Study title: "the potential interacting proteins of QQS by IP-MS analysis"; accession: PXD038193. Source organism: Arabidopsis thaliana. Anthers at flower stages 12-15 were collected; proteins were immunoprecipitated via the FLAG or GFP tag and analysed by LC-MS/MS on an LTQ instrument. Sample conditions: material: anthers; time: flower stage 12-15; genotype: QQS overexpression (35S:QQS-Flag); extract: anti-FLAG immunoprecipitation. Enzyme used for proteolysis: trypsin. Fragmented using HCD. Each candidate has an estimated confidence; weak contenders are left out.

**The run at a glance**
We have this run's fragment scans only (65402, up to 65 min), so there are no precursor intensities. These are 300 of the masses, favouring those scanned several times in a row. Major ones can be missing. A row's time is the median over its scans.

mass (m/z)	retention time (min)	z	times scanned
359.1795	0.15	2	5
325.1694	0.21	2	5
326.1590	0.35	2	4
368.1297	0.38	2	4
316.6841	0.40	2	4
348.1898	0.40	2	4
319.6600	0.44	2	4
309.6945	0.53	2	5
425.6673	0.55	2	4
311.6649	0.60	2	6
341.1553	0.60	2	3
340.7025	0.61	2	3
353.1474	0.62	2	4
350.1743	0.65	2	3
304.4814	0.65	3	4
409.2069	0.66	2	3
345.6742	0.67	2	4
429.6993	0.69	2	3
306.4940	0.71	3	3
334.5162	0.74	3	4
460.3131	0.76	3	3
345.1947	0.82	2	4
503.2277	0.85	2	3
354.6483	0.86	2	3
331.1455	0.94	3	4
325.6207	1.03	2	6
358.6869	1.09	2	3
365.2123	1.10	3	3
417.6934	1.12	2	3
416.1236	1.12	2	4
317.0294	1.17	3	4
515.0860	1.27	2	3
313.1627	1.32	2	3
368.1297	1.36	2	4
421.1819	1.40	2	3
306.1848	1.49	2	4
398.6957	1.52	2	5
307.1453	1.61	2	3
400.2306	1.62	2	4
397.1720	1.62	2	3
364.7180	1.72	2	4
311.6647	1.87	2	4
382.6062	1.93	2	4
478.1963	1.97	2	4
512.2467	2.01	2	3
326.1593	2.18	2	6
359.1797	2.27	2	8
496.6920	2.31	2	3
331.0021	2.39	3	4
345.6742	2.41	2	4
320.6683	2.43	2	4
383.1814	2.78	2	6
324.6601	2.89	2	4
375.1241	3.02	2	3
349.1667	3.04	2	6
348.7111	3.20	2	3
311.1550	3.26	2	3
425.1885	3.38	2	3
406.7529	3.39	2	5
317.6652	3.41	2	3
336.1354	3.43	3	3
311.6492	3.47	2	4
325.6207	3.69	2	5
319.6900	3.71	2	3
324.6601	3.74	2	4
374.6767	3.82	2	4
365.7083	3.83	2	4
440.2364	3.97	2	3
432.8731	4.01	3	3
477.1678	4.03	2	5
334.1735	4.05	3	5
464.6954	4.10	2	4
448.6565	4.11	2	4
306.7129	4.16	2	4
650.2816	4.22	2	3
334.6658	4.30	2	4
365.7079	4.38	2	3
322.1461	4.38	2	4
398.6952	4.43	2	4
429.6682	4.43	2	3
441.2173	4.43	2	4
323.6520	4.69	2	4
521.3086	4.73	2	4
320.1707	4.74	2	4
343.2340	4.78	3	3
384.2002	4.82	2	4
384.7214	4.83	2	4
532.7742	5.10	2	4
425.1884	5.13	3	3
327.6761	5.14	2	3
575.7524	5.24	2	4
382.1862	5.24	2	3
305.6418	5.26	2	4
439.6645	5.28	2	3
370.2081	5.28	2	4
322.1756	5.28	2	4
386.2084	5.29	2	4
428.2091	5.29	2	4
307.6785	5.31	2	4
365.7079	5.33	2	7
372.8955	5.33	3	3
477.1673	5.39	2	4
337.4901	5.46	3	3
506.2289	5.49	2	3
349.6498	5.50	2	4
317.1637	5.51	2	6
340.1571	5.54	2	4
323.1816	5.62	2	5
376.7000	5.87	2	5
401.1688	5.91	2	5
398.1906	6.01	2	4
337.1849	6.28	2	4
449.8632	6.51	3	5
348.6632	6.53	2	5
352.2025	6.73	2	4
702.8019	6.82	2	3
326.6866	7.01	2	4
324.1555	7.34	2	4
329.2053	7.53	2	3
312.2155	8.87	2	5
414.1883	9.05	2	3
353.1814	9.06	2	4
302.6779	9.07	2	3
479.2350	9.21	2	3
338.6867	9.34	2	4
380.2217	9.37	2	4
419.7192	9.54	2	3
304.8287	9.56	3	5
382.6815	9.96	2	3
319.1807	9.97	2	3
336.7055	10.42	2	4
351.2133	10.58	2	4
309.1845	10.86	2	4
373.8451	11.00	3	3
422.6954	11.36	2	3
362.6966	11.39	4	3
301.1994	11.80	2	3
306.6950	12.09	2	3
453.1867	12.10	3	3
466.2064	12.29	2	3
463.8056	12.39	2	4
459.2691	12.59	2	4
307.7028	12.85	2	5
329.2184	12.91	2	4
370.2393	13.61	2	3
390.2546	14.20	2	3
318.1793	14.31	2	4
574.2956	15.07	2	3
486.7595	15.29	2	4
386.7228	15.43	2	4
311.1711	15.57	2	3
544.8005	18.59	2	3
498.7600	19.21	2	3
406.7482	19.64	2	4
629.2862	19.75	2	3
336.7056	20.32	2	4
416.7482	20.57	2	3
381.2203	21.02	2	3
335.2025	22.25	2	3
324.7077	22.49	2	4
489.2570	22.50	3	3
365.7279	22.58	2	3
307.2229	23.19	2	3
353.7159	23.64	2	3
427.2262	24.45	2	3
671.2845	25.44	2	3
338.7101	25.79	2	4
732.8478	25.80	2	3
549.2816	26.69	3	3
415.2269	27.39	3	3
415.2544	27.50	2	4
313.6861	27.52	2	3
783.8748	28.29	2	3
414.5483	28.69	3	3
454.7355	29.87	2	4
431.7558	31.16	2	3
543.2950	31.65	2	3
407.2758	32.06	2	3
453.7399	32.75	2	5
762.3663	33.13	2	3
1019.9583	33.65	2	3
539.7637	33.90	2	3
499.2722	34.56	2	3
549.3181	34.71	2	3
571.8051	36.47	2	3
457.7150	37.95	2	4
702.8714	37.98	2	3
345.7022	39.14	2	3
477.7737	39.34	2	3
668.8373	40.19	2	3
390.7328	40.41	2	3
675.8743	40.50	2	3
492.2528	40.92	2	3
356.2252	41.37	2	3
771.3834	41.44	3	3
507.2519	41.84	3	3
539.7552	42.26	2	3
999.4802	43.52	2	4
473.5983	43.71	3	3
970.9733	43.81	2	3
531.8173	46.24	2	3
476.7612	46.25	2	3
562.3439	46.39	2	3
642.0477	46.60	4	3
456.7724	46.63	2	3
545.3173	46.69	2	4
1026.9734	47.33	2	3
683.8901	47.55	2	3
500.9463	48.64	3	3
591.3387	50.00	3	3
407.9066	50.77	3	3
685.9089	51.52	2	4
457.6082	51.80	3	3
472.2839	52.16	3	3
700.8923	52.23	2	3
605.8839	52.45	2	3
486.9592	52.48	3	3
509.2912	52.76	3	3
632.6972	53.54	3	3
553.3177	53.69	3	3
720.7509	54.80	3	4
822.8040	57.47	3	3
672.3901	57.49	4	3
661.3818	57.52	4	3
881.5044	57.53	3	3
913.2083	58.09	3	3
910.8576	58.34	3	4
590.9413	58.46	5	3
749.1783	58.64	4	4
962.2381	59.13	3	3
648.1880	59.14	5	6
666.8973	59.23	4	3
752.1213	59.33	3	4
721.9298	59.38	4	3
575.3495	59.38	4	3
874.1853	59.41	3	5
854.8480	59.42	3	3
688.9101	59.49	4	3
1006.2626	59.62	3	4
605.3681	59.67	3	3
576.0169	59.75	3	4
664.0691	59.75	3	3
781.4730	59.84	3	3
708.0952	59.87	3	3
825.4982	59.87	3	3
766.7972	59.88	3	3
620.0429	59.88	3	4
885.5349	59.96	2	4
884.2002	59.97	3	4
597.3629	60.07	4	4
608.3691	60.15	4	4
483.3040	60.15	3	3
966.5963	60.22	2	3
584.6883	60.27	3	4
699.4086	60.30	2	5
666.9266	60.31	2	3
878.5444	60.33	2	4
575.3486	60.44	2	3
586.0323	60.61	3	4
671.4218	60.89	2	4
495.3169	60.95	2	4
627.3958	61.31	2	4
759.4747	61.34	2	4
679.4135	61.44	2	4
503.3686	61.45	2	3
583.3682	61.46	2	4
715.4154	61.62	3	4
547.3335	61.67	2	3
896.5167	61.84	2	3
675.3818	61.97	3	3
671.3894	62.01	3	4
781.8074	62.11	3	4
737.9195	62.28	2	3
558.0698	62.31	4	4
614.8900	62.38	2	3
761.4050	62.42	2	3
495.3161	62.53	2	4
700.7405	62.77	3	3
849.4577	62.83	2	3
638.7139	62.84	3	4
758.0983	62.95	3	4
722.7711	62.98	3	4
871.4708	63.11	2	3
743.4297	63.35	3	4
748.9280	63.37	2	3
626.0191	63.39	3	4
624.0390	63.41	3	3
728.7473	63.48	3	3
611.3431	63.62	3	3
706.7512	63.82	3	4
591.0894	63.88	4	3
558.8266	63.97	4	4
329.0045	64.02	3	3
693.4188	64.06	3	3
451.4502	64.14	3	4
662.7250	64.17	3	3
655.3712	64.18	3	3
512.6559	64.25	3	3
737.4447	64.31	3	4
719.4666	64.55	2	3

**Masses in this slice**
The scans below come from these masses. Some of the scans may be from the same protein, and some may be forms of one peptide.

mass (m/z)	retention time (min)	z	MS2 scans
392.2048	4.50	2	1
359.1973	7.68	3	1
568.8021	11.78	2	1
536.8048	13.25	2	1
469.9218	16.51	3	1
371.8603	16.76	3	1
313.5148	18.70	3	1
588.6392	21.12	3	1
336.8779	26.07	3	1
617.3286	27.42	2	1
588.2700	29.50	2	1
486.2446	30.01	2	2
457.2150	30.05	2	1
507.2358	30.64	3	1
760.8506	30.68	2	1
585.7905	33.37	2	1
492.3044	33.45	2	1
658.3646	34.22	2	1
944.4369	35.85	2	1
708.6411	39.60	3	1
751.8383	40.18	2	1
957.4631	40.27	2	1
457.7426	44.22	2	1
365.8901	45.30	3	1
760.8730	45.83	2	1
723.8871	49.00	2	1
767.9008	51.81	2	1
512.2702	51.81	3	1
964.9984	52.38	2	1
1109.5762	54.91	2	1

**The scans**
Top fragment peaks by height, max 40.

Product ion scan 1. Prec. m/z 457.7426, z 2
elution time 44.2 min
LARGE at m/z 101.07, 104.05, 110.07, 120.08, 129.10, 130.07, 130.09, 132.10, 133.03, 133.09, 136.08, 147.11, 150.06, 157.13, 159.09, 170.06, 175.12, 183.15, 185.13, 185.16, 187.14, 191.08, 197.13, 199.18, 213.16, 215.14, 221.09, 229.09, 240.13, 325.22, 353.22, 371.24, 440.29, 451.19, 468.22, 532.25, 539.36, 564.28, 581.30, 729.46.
Explained peaks: y1 +M 150.06 | y2 +A 221.09 | b2 +NN 229.09 | b5 +PAA 468.22 | b6 +L 581.30 | b5-NH3 451.19 | b6-NH3 564.28 | internal PAA 240.13 | internal PAAL 353.22 | immonium M 104.05
Suggested sequence: NNPAALLAM
Reliability: 99%
Protein: Glucose-6-phosphate isomerase 1, chloroplastic (PGI1, Q8H103)

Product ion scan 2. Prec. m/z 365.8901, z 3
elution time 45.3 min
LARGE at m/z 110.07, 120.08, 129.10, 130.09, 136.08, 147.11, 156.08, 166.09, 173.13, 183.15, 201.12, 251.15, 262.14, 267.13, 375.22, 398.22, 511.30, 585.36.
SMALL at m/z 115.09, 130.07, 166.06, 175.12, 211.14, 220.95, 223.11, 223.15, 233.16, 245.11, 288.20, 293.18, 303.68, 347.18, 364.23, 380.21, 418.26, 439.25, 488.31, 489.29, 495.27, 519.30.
Explained peaks: y1 +K 147.11 | y2 +D 262.14 | y3 +I 375.22 | y4 +I 488.31 | y5 +P 585.36 | y5^2 293.18 | y7^2 +HL 418.26 | b3 +FLH 398.22 | b4 +L 511.30 | y1-H2O 129.10 | y1-NH3 130.09 | y2-NH3 245.11 | b3-H2O 380.21 | a2 233.16 | internal LP-CO 183.15 | internal LP 211.14 | internal LH-CO 223.15 | internal LH 251.15 | internal LHL 364.23 | internal PIID 439.25 | immonium H 110.07 | immonium F 120.08
Suggested sequence: FLHLPIIDK
Reliability: 99%
Protein: CBS domain-containing protein CBSCBSPB3 (CBSCBSPB3, Q9LF97)

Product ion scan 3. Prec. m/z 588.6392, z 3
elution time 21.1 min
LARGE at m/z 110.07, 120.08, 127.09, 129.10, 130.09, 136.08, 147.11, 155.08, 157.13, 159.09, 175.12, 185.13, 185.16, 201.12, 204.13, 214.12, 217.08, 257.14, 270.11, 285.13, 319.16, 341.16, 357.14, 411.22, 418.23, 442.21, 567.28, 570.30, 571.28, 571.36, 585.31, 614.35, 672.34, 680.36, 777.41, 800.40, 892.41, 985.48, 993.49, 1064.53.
Explained peaks: y1 +R 175.12 | y5 585.31 | y6 +S 672.34 | y7 +Q 800.40 | y9 +NA 985.48 | b2 +PG 155.08 | b3 +D 270.11 | b4 +S 357.14 | b6 +PI 567.28 | b7 +I 680.36 | a2 127.09 | immonium H 110.07
Suggested sequence: PGDSPIIVNAQSSSVHR
Reliability: 99%
Protein: MICOS complex subunit MIC60, mitochondrial (MIC60, Q9ASV5)

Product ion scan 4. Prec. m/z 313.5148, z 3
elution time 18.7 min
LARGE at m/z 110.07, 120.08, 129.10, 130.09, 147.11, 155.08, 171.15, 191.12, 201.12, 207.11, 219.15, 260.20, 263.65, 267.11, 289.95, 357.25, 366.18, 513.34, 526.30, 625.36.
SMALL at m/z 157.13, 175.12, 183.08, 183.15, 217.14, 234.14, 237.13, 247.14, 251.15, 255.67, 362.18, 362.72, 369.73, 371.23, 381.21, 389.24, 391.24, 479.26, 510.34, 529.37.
Explained peaks: y1 +K 147.11 | y2 +L 260.20 | y4 +HI 510.34 | y4^2 255.67 | y6^2 +DI 369.73 | y1-H2O 129.10 | y1-NH3 130.09 | b2-H2O 183.08 | immonium H 110.07
Suggested sequence: EADIHILK
Reliability: 98%
Protein: Exocyst complex component SEC8 (SEC8, Q93YU5)

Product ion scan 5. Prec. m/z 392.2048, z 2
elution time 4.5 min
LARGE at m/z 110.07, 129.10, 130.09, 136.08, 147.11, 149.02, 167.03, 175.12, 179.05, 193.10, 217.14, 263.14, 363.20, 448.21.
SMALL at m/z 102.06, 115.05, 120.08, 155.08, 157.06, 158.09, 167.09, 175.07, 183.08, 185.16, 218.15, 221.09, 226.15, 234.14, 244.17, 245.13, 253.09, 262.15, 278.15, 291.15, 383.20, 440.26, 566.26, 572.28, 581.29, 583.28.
Explained peaks: y1 +K 147.11 | y2 +A 218.15 | b2 +HD 253.09 | b5 +LAE 566.26 | y1-H2O 129.10 | y1-NH3 130.09 | p-H2O^2 383.20 | immonium E 102.06 | immonium H 110.07
Suggested sequence: HDLAEAK
Reliability: 95%
Protein: Exocyst complex component SEC8 (SEC8, Q93YU5)

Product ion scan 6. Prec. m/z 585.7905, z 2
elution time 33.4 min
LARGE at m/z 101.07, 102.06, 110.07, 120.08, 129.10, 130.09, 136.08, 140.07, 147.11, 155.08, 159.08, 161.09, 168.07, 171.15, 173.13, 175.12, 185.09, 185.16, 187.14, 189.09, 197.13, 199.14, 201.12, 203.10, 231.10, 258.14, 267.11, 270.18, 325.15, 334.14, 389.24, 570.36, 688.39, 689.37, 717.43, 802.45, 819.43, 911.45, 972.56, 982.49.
Explained peaks: y1 +K 147.11 | y3 +LE 389.24 | y6 +EAV 688.39 | y7 +M 819.43 | y8 +Y 982.49 | b2 +TS 189.09 | y1-H2O 129.10 | y1-NH3 130.09 | y2-H2O 258.14 | b3-H2O 334.14 | a2 161.09 | immonium E 102.06 | immonium Y 136.08
Suggested sequence: TSYMEAVLEK
Reliability: 99%
Protein: Exocyst complex component SEC8 (SEC8, Q93YU5)

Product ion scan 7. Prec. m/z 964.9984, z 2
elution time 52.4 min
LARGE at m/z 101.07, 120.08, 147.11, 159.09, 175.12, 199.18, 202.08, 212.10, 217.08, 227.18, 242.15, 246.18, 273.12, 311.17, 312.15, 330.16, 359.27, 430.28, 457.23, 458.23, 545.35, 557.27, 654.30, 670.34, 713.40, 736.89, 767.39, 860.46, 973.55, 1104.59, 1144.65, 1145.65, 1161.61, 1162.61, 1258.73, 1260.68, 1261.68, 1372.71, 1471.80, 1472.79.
Explained peaks: y1 +K 147.11 | y2 +V 246.18 | y3 +I 359.27 | y4 +W 545.35 | y11 1372.71 | y12 +V 1471.80 | b2 +DT 217.08 | b3 +L 330.16 | b4 +Q 458.23 | b3-H2O 312.15 | b6-NH3 654.30 | internal DVEL 457.23 | immonium Q 101.07 | immonium W 159.09
Suggested sequence: DTLQVNEQDVELWIVK
Reliability: 99%
Protein: Eukaryotic translation initiation factor 3 subunit M (F14P3.15, Q8W4A0)

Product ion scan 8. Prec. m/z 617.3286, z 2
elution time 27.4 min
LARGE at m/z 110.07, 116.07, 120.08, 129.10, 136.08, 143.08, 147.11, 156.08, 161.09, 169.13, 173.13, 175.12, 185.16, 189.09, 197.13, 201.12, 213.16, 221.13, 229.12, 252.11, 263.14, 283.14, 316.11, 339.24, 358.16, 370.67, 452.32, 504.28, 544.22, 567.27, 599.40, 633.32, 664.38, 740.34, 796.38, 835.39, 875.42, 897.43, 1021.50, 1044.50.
Explained peaks: y1 +K 147.11 | y7 835.39 | y9 +SV 1021.50 | b2 +VL 213.16 | y1-H2O 129.10 | a2 185.16
Suggested sequence: VLSVLNEATC[+57.0215]K
Reliability: 90%
Protein: Glucose-6-phosphate isomerase 1, chloroplastic (PGI1, Q8H103)
Likely co-fragmented peptide: STFTYEELSR/2 at m/z 616.79, with y1 175.12 | b2 189.09 | y4 504.28 | y5 633.32 | y6 796.38 | y7 897.43 | y8 1044.50

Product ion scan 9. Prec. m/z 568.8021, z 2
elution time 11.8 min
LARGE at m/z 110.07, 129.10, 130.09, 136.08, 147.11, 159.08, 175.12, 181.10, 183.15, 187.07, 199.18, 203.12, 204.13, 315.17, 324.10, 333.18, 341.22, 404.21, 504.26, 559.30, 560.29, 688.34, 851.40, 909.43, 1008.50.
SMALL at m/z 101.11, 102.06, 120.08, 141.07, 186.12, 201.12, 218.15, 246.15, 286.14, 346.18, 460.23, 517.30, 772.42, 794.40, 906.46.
Explained peaks: y1 +K 147.11 | y2 +G 204.13 | y3 +E 333.18 | y4 +A 404.21 | y5 +L 517.30 | y7 +NY 794.40 | y8 +D 909.43 | y9 +V 1008.50 | y1-H2O 129.10 | y1-NH3 130.09 | y2-H2O 186.12 | y3-H2O 315.17 | a1 101.11 | p-NH3^2 560.29 | immonium E 102.06 | immonium Y 136.08
Suggested sequence: KVDNYLAEGK
Reliability: 99%
Protein: MICOS complex subunit MIC60, mitochondrial (MIC60, Q9ASV5)

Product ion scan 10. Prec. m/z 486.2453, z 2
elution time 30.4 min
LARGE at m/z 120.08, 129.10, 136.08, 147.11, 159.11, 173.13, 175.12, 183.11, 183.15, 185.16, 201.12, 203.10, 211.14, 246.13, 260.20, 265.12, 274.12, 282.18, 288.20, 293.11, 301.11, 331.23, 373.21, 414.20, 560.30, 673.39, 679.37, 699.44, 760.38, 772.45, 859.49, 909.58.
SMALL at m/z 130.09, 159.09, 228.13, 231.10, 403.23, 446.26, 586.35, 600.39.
Explained peaks: y1 +R 175.12 | y2 +L 288.20 | y3 +D 403.23 | y5 +IY 679.37 | b2 +YE 293.11 | a2 265.12 | immonium Y 136.08
Suggested sequence: YEIYDLR
Reliability: 95%
Protein: F-box/kelch-repeat protein At1g24800 (At1g24800, P0DI02)

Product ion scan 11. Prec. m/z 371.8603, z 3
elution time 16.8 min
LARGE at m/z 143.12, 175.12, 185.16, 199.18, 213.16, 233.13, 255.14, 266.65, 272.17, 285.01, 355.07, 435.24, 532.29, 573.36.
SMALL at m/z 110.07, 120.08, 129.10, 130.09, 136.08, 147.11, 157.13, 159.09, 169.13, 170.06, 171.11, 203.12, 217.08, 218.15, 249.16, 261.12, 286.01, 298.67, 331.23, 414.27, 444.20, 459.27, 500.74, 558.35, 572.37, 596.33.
Explained peaks: y1 +R 175.12 | y5 459.27 | y6 +H 596.33 | y6^2 298.67 | y8^2 +C[+57.0215]M 444.20 | y9^2 +I 500.74 | a2 199.18 | immonium H 110.07
Suggested sequence: IIC[+57.0215]MHGGIGR
Reliability: 90%
Protein: Serine/threonine-protein phosphatase BSL2 (BSL2, Q9SJF0) (or a close relative)

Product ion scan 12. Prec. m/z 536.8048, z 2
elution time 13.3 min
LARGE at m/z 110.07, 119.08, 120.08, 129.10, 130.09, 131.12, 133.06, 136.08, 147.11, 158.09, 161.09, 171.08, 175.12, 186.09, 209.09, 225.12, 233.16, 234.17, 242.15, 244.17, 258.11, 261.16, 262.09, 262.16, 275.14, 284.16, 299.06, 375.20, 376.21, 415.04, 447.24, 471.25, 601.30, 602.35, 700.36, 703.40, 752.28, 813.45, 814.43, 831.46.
Explained peaks: y1 +K 147.11 | y6 602.35 | y7 +T 703.40 | y8 +Q 831.46 | b2 +IQ 242.15 | b4 +QT 471.25 | y1-H2O 129.10 | y1-NH3 130.09 | y8-H2O 813.45 | y8-NH3 814.43 | b2-NH3 225.12
Suggested sequence: IQQTGADIVK
Reliability: 90%
Protein: Bifunctional 3-dehydroquinate dehydratase/shikimate dehydrogenase, chloroplastic (EMB3004, Q9SQT8)

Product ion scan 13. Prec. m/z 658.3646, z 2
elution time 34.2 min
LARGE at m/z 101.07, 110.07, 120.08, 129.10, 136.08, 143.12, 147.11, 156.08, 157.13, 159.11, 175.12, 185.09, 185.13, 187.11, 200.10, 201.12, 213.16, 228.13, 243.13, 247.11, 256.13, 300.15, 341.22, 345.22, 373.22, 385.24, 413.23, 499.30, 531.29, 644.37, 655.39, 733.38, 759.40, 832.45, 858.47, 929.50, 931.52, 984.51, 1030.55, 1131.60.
Explained peaks: y1 +R 175.12 | y3 +VA 345.22 | y5 +AD 531.29 | y6 +I 644.37 | y7 +D 759.40 | y8 +V 858.47 | y9 +A 929.50 | y10 +T 1030.55 | y11 +T 1131.60 | b2 +IA 185.13 | a2 157.13 | internal DIA 300.15
Suggested sequence: IATTAVDIADVAR
Reliability: 99%
Protein: Bifunctional 3-dehydroquinate dehydratase/shikimate dehydrogenase, chloroplastic (EMB3004, Q9SQT8)

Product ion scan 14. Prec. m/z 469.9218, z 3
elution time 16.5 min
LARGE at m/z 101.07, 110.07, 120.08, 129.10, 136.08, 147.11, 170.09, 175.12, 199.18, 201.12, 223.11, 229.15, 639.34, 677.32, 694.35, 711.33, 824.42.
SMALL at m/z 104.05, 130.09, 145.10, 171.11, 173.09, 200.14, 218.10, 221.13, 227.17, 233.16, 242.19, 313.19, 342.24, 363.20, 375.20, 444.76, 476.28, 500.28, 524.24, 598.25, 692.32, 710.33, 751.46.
Explained peaks: y1 +R 175.12 | y6 751.46 | y7^2 +H 444.76 | y8-NH3^2 500.28 | a2 201.12 | immonium Q 101.07 | immonium H 110.07 | immonium Y 136.08
Suggested sequence: VEYQHNVHLIR
Reliability: 90%
Protein: Serine/threonine-protein phosphatase BSL2 (BSL2, Q9SJF0) (or a close relative)

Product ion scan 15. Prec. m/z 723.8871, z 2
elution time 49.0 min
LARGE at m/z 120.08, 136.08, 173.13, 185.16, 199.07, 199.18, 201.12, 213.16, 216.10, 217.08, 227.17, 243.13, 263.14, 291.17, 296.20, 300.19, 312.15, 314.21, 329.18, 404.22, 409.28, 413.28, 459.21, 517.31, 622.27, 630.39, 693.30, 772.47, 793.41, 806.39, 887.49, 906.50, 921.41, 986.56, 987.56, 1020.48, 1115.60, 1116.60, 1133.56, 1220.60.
Explained peaks: y3 +SGK 291.17 | y6 +SDE 622.27 | y7 +A 693.30 | y8 +L 806.39 | y9 +D 921.41 | y10 +V 1020.48 | y11 +L 1133.56 | y12 +S 1220.60 | b2 +LL 227.17 | b3 +S 314.21 | b3-H2O 296.20 | b4-H2O 409.28 | a2 199.18 | internal LS-CO 173.13 | internal LV-CO 185.16 | internal LS 201.12 | internal LV 213.16 | internal SLV 300.19 | internal LSLV 413.28
Suggested sequence: LLSLVDLASDESGK
Reliability: 99%
Protein: Eukaryotic translation initiation factor 3 subunit M (F14P3.15, Q8W4A0)
Likely co-fragmented peptide: DTLEVDAALIATGR/2 at m/z 722.89, with b2 217.08 | y4 404.22 | b4 459.21 | y5 517.31 | y6 630.39 | y8 772.47 | y9 887.49 | y10 986.56 | y11 1115.60

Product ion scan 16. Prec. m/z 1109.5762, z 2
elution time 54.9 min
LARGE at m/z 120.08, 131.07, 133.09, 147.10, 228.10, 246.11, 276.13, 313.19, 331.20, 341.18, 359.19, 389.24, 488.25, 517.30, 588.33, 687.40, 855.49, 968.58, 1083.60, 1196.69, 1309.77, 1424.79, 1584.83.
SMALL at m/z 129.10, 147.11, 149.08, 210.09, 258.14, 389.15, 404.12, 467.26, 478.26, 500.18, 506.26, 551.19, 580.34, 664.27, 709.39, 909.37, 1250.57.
Explained peaks: y1 +K 147.11 | y3 +LE 389.24 | y4 +Q 517.30 | y5 +A 588.33 | y6 +V 687.40 | y8 +PA 855.49 | y9 +L 968.58 | y10 +D 1083.60 | y11 +L 1196.69 | y12 +L 1309.77 | y13 +D 1424.79 | y14 +C[+57.0215] 1584.83 | b3 +ASS 246.11 | b4 +I 359.19 | b5 +F 506.26 | b8 +QC[+57.0215]D 909.37 | b11 +LLD 1250.57 | y1-H2O 129.10 | y2-H2O 258.14 | b3-H2O 228.10 | b4-H2O 341.18 | b5-H2O 488.25 | a4 331.20 | a5 478.26 | internal AQL 313.19 | internal C[+57.0215]DL 389.15 | internal QC[+57.0215]D 404.12 | internal PAVAQ 467.26 | internal FQC[+57.0215]D 551.19 | internal PAVAQL 580.34 | immonium F 120.08
Suggested sequence: ASSIFQC[+57.0215]DLLDLPAVAQLEK
Reliability: 99%
Protein: Eukaryotic translation initiation factor 3 subunit M (F14P3.15, Q8W4A0)

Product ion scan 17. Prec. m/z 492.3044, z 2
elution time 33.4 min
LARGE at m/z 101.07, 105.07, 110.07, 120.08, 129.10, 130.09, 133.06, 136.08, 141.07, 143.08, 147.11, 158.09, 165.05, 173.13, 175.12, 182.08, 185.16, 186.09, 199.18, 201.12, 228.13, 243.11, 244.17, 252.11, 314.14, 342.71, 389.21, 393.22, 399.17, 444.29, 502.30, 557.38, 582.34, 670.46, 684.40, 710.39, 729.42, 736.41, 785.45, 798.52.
Explained peaks: y1 +R 175.12 | y4 +VLG 444.29 | y5 +L 557.38 | y6 +I 670.46 | y8 +GA 798.52 | b2 +NA 186.09 | b3 +G 243.11 | b4 +A 314.14 | a2 158.09
Suggested sequence: NAGAILVLGR
Reliability: 50%
Could also be: NAGAILVIGR - 50%
I/L variants: identical fragment masses.
Protein: Serine/threonine-protein phosphatase BSL2 (BSL2, Q9SJF0) (or a close relative)

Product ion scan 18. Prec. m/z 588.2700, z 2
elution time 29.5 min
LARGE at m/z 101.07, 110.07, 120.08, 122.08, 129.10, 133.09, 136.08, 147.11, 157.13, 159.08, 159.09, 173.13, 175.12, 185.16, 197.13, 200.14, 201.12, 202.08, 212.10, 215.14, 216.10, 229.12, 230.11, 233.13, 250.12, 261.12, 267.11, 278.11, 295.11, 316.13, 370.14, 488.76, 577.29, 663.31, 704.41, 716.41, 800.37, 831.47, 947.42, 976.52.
Explained peaks: y1 +R 175.12 | y8 947.42 | b2 +DL 229.12 | a2 201.12 | immonium W 159.09
Suggested sequence: DLGDEEVWGR
Reliability: 60%
Protein: Phosphoinositide phospholipase C 2 (PLC2, Q39033), if the peptide is right

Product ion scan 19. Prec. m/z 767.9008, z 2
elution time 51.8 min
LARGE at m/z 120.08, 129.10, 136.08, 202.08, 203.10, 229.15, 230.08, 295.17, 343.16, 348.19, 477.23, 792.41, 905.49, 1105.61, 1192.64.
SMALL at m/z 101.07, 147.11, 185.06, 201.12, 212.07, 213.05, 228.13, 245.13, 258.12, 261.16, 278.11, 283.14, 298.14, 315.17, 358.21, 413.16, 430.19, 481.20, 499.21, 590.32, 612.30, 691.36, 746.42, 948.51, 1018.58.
Explained peaks: y1 +K 147.11 | y2 +N 261.16 | y3 +S 348.19 | y4 +E 477.23 | y5 +I 590.32 | y6 +T 691.36 | y7 +T 792.41 | y8 +I 905.49 | y9 +I 1018.58 | y10 +S 1105.61 | y11 +S 1192.64 | b2 +DN 230.08 | b3 +I 343.16 | b4 +S 430.19 | y1-H2O 129.10 | b2-H2O 212.07 | b2-NH3 213.05 | b4-NH3 413.16 | b5-H2O 499.21 | b6-H2O 612.30 | a2 202.08 | a3 315.17 | internal IS 201.12 | internal TT 203.10 | internal NI 228.13
Suggested sequence: DNISSIITTIESNK
Reliability: 99%
Protein: Eukaryotic translation initiation factor 3 subunit M (F14P3.15, Q8W4A0)

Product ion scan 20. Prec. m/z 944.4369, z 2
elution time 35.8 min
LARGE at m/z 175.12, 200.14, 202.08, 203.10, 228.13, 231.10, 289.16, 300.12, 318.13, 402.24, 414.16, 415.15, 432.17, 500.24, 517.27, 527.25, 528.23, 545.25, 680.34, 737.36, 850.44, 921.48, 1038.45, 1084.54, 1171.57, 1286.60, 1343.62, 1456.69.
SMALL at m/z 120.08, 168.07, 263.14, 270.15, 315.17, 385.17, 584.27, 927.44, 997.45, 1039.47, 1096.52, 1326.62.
Explained peaks: y1 +R 175.12 | y2 +N 289.16 | y3 +I 402.24 | y4 +D 517.27 | y5 +Y 680.34 | y6 +G 737.36 | y7 +L 850.44 | y8 +A 921.48 | y9 +Y 1084.54 | y10 +S 1171.57 | y11 +D 1286.60 | y12 +G 1343.62 | y13 +I 1456.69 | b2 +TE 231.10 | b3 +S 318.13 | b4 +N 432.17 | b5 +I 545.25 | b3-H2O 300.12 | b4-H2O 414.16 | b4-NH3 415.15 | b5-H2O 527.25 | b5-NH3 528.23 | b6-H2O 584.27 | a2 203.10 | internal NI-CO 200.14 | internal SN 202.08 | internal NI 228.13 | internal SNI 315.17
Suggested sequence: TESNIGDSYALGYDINR
Reliability: 99%
Protein: F-box/kelch-repeat protein At1g24800 (At1g24800, P0DI02)

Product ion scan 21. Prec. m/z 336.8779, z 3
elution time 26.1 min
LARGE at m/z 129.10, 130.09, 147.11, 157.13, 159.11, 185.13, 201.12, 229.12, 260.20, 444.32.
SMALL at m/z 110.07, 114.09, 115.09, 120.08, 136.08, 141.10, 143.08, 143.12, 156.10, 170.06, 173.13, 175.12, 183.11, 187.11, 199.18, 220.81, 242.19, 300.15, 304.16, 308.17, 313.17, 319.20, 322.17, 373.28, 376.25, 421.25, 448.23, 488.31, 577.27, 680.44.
Explained peaks: y1 +K 147.11 | y2 +I 260.20 | y3 +L 373.28 | y6 +GLH 680.44 | y7^2 +A 376.25 | b2 +SV 187.11 | y1-H2O 129.10 | y1-NH3 130.09 | y2-H2O 242.19 | a2 159.11 | internal GLHL 421.25 | immonium H 110.07
Suggested sequence: SVAAGLHLIK
Reliability: 99%
Protein: Exocyst complex component SEC8 (SEC8, Q93YU5)

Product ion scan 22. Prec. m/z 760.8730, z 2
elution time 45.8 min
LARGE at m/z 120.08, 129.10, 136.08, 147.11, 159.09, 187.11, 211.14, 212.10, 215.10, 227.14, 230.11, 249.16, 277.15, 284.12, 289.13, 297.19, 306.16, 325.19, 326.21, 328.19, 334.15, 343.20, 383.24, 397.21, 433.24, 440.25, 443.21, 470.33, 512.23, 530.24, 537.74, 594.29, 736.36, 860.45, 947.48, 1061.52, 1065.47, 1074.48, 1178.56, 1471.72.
Explained peaks: y1 +K 147.11 | y9 1065.47 | y10 +I 1178.56 | b3 +AAS 230.11 | b4 +L 343.20 | y1-H2O 129.10 | b3-H2O 212.10 | b4-H2O 325.19 | immonium F 120.08 | immonium W 159.09
Suggested sequence: AASLIGDFNNWNAK
Reliability: 90%
Protein: 1,4-alpha-glucan-branching enzyme 2-1, chloroplastic/amyloplastic (SBE2.1, O23647)

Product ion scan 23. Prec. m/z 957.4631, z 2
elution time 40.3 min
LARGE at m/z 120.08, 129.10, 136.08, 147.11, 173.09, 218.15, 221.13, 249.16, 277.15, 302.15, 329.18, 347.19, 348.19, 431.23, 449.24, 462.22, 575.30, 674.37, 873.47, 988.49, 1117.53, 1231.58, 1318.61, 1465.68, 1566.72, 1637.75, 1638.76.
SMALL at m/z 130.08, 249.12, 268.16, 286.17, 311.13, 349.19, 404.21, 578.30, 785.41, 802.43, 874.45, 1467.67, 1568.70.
Explained peaks: y1 +K 147.11 | y2 +A 218.15 | y3 +E 347.19 | y4 +D 462.22 | y5 +L 575.30 | y6 +V 674.37 | y7 +Q 802.43 | y8 +A 873.47 | y9 +D 988.49 | y10 +E 1117.53 | y11 +N 1231.58 | y12 +S 1318.61 | y13 +F 1465.68 | y14 +T 1566.72 | y15 +A 1637.75 | b2 +YL 277.15 | b3 +A 348.19 | b4 +T 449.24 | y1-H2O 129.10 | y1-NH3 130.08 | y3-H2O 329.18 | y7-NH3 785.41 | b4-H2O 431.23 | b5-H2O 578.30 | a2 249.16 | internal AT 173.09 | internal TF-CO 221.13 | internal TF 249.12 | immonium F 120.08 | immonium Y 136.08 | y15 M+1 1638.76
Suggested sequence: YLATFSNEDAQVLDEAK
Reliability: 99%
Protein: Eukaryotic translation initiation factor 3 subunit M (F14P3.15, Q8W4A0)

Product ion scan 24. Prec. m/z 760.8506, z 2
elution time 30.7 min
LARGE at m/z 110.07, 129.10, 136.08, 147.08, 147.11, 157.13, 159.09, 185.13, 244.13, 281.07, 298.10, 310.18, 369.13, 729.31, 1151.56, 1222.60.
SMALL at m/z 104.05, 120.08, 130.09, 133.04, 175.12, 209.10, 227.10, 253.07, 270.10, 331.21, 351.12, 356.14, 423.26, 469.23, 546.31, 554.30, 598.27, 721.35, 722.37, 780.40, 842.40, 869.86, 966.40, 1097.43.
Explained peaks: y1 +K 147.11 | y2 +Y 310.18 | y3 +I 423.26 | y4 +M 554.30 | y9 1151.56 | y10 +A 1222.60 | b2 +C[+57.0215]H 298.10 | b3 +A 369.13 | b8 966.40 | b9 +M 1097.43 | y1-H2O 129.10 | y1-NH3 130.09 | b3-H2O 351.12 | a1 133.04 | a2 270.10 | internal HA 209.10 | internal PE 227.10 | internal PEE 356.14 | internal PEEIE 598.27 | internal PEEIEM 729.31 | immonium M 104.05 | immonium H 110.07 | immonium Y 136.08
Suggested sequence: C[+57.0215]HAPEEIEMIYK selected as M+1
Reliability: 99%
Protein: Glucose-6-phosphate isomerase 1, chloroplastic (PGI1, Q8H103)

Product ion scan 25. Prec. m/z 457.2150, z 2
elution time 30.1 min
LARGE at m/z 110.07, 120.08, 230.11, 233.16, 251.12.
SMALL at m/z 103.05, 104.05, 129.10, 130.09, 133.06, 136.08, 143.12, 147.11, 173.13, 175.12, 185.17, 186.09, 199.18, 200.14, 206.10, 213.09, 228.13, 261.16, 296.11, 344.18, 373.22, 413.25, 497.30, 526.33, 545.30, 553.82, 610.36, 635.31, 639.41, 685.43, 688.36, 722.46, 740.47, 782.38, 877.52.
Explained peaks: y1 +R 175.12 | y3 +TP 373.22 | y5 +FD 635.31 | y6 +F 782.38 | a2 251.12 | immonium M 104.05 | immonium F 120.08
Suggested sequence: MFFDTPR
Reliability: 95%
Protein: NADH-ubiquinone oxidoreductase chain 2 (ND2, O05000)

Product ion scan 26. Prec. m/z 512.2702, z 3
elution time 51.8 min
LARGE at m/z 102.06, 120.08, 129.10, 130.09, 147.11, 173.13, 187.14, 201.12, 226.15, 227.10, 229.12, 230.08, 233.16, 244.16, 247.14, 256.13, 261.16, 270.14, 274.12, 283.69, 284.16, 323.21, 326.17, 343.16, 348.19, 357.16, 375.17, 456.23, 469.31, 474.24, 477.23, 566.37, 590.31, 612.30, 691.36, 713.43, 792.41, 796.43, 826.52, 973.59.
Same neutral mass as scan 19, in a different charge state and at about the same time. Recurring here: scan 19's b3, y1, y2, y3, y4, y5, y6 and y7.
Explained peaks: y1 +K 147.11 | y2 +N 261.16 | y3 +S 348.19 | y4 +E 477.23 | y5 +I 590.31 | y6 +T 691.36 | y7 +T 792.41 | b2 +DN 230.08 | b3 +I 343.16 | y1-H2O 129.10 | y1-NH3 130.09 | b6-H2O 612.30 | immonium E 102.06
Suggested sequence: DNISSIITTIESNK
Reliability: 99%
Protein: Eukaryotic translation initiation factor 3 subunit M (F14P3.15, Q8W4A0)

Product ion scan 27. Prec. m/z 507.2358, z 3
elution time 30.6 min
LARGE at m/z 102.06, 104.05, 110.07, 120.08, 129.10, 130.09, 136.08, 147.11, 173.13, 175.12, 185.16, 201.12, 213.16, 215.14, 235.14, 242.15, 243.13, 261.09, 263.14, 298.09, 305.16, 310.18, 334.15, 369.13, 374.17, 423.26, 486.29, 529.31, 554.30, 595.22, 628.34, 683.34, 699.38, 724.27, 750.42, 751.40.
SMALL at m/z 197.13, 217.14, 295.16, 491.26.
Explained peaks: y1 +K 147.11 | y2 +Y 310.18 | y3 +I 423.26 | y4 +M 554.30 | y5 +E 683.34 | b2 +C[+57.0215]H 298.09 | b3 +A 369.13 | b5 +PE 595.22 | b6 +E 724.27 | y1-H2O 129.10 | y1-NH3 130.09 | internal EI-CO 215.14 | internal EI 243.13 | internal EM 261.09 | internal IEM 374.17 | immonium E 102.06 | immonium M 104.05 | immonium H 110.07 | immonium Y 136.08
Suggested sequence: C[+57.0215]HAPEEIEMIYK
Reliability: 99%
Protein: Glucose-6-phosphate isomerase 1, chloroplastic (PGI1, Q8H103)

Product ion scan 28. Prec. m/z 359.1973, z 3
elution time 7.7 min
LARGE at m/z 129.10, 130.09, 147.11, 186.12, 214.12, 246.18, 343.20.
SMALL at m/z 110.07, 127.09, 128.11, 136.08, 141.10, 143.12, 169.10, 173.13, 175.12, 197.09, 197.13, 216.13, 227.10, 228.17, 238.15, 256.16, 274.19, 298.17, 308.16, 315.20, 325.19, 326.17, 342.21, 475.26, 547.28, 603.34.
Explained peaks: -
Suggested sequence: unassigned

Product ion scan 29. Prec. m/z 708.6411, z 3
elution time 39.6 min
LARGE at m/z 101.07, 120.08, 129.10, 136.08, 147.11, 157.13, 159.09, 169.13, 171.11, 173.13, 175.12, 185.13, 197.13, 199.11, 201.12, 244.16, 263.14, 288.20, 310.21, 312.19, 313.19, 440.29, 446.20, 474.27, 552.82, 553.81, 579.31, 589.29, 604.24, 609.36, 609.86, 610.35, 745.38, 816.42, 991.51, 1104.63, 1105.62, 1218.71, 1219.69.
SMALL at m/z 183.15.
Explained peaks: y1 +R 175.12 | y2 +L 288.20 | y4 +AD 474.27 | y5 +D 589.29 | y7 +GV 745.38 | y8 +A 816.42 | b6 604.24 | immonium W 159.09
Suggested sequence: MGSDNVWC[+57.0215]EGTAAGVDADLR
Reliability: 90%
Protein: NADH dehydrogenase [ubiquinone] iron-sulfur protein 1, mitochondrial (EMB1467, Q9FGI6)

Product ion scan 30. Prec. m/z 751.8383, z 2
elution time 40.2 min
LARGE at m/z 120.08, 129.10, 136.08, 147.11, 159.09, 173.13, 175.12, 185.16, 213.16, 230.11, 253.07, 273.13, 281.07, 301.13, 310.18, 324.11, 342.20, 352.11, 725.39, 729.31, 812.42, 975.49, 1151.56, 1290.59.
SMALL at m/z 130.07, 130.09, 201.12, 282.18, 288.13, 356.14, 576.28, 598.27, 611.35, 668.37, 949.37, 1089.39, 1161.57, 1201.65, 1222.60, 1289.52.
Explained peaks: y1 +K 147.11 | y2 +Y 310.18 | y9 1151.56 | y9^2 576.28 | y10 +A 1222.60 | b2 +C[+39.9949]H 281.07 | b3 +A 352.11 | b8 949.37 | y1-H2O 129.10 | y1-NH3 130.09 | a2 253.07 | a3 324.11 | internal PEE 356.14 | internal PEEIE 598.27 | internal PEEIEM 729.31 | immonium Y 136.08
Suggested sequence: C[+39.9949]HAPEEIEMIYK
Reliability: 40%
Protein: Glucose-6-phosphate isomerase 1, chloroplastic (PGI1, Q8H103), if the peptide is right

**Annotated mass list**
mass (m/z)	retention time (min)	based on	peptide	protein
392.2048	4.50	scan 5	HDLAEAK	SEC8
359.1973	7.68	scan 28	unknown	-
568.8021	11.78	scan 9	KVDNYLAEGK	MIC60
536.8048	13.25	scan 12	IQQTGADIVK	EMB3004
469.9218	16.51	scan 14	VEYQHNVHLIR	BSL2 (or a close relative)
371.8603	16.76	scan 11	IIC[+57.0215]MHGGIGR	BSL2 (or a close relative)
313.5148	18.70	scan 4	EADIHILK	SEC8
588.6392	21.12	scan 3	PGDSPIIVNAQSSSVHR	MIC60
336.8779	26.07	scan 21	SVAAGLHLIK	SEC8
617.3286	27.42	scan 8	VLSVLNEATC[+57.0215]K	PGI1
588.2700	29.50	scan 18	DLGDEEVWGR (uncertain)	PLC2, if the peptide is right
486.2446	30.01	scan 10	YEIYDLR	At1g24800
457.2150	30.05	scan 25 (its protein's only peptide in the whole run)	MFFDTPR	ND2 (rests on one peptide)
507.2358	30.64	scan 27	C[+57.0215]HAPEEIEMIYK	PGI1
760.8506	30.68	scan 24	C[+57.0215]HAPEEIEMIYK selected as M+1	PGI1
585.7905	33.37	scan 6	TSYMEAVLEK	SEC8
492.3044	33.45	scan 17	NAGAILVLGR (I or L uncertain)	BSL2 (or a close relative)
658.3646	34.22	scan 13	IATTAVDIADVAR	EMB3004
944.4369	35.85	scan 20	TESNIGDSYALGYDINR	At1g24800
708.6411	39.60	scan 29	MGSDNVWC[+57.0215]EGTAAGVDADLR	EMB1467
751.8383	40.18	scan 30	C[+39.9949]HAPEEIEMIYK (only a guess)	PGI1, if the peptide is right
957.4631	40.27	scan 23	YLATFSNEDAQVLDEAK	F14P3.15
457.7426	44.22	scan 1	NNPAALLAM	PGI1
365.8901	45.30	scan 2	FLHLPIIDK	CBSCBSPB3
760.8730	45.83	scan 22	AASLIGDFNNWNAK	SBE2.1
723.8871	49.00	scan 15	LLSLVDLASDESGK	F14P3.15
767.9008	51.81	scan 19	DNISSIITTIESNK	F14P3.15
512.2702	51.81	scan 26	DNISSIITTIESNK	F14P3.15
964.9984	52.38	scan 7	DTLQVNEQDVELWIVK	F14P3.15
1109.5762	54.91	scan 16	ASSIFQC[+57.0215]DLLDLPAVAQLEK	F14P3.15

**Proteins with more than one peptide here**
- Scans 1, 8, 24 and 27: 3 peptides of Glucose-6-phosphate isomerase 1, chloroplastic (PGI1, Q8H103). These scans cover residues 348-356, 539-549 and 564-575 of its 613 residues. Scan 30 may belong here too.
- Scans 3 and 9: 2 peptides of MICOS complex subunit MIC60, mitochondrial (MIC60, Q9ASV5). These scans cover residues 229-245 and 590-599 of its 650 residues.
- Scans 4, 5, 6 and 21: 4 peptides of Exocyst complex component SEC8 (SEC8, Q93YU5). These scans cover residues 48-55, 102-108, 394-403 and 740-749 of its 1053 residues.
- Scans 7, 15, 16, 19, 23 and 26: 5 peptides of Eukaryotic translation initiation factor 3 subunit M (F14P3.15, Q8W4A0). These scans cover residues 204-220, 233-252, 301-314, 322-337 and 382-395 of its 417 residues.
- Scans 10 and 20: 2 peptides of F-box/kelch-repeat protein At1g24800 (At1g24800, P0DI02). These scans cover residues 152-168 and 186-192 of its 433 residues.
- Scans 11, 14 and 17: 3 peptides of Serine/threonine-protein phosphatase BSL2 (BSL2, Q9SJF0). These scans cover residues 774-784, 835-844 and 948-957 of its 1018 residues. Each could also come from a close relative.
- Scans 12 and 13: 2 peptides of Bifunctional 3-dehydroquinate dehydratase/shikimate dehydrogenase, chloroplastic (EMB3004, Q9SQT8). These scans cover residues 232-254 of its 603 residues.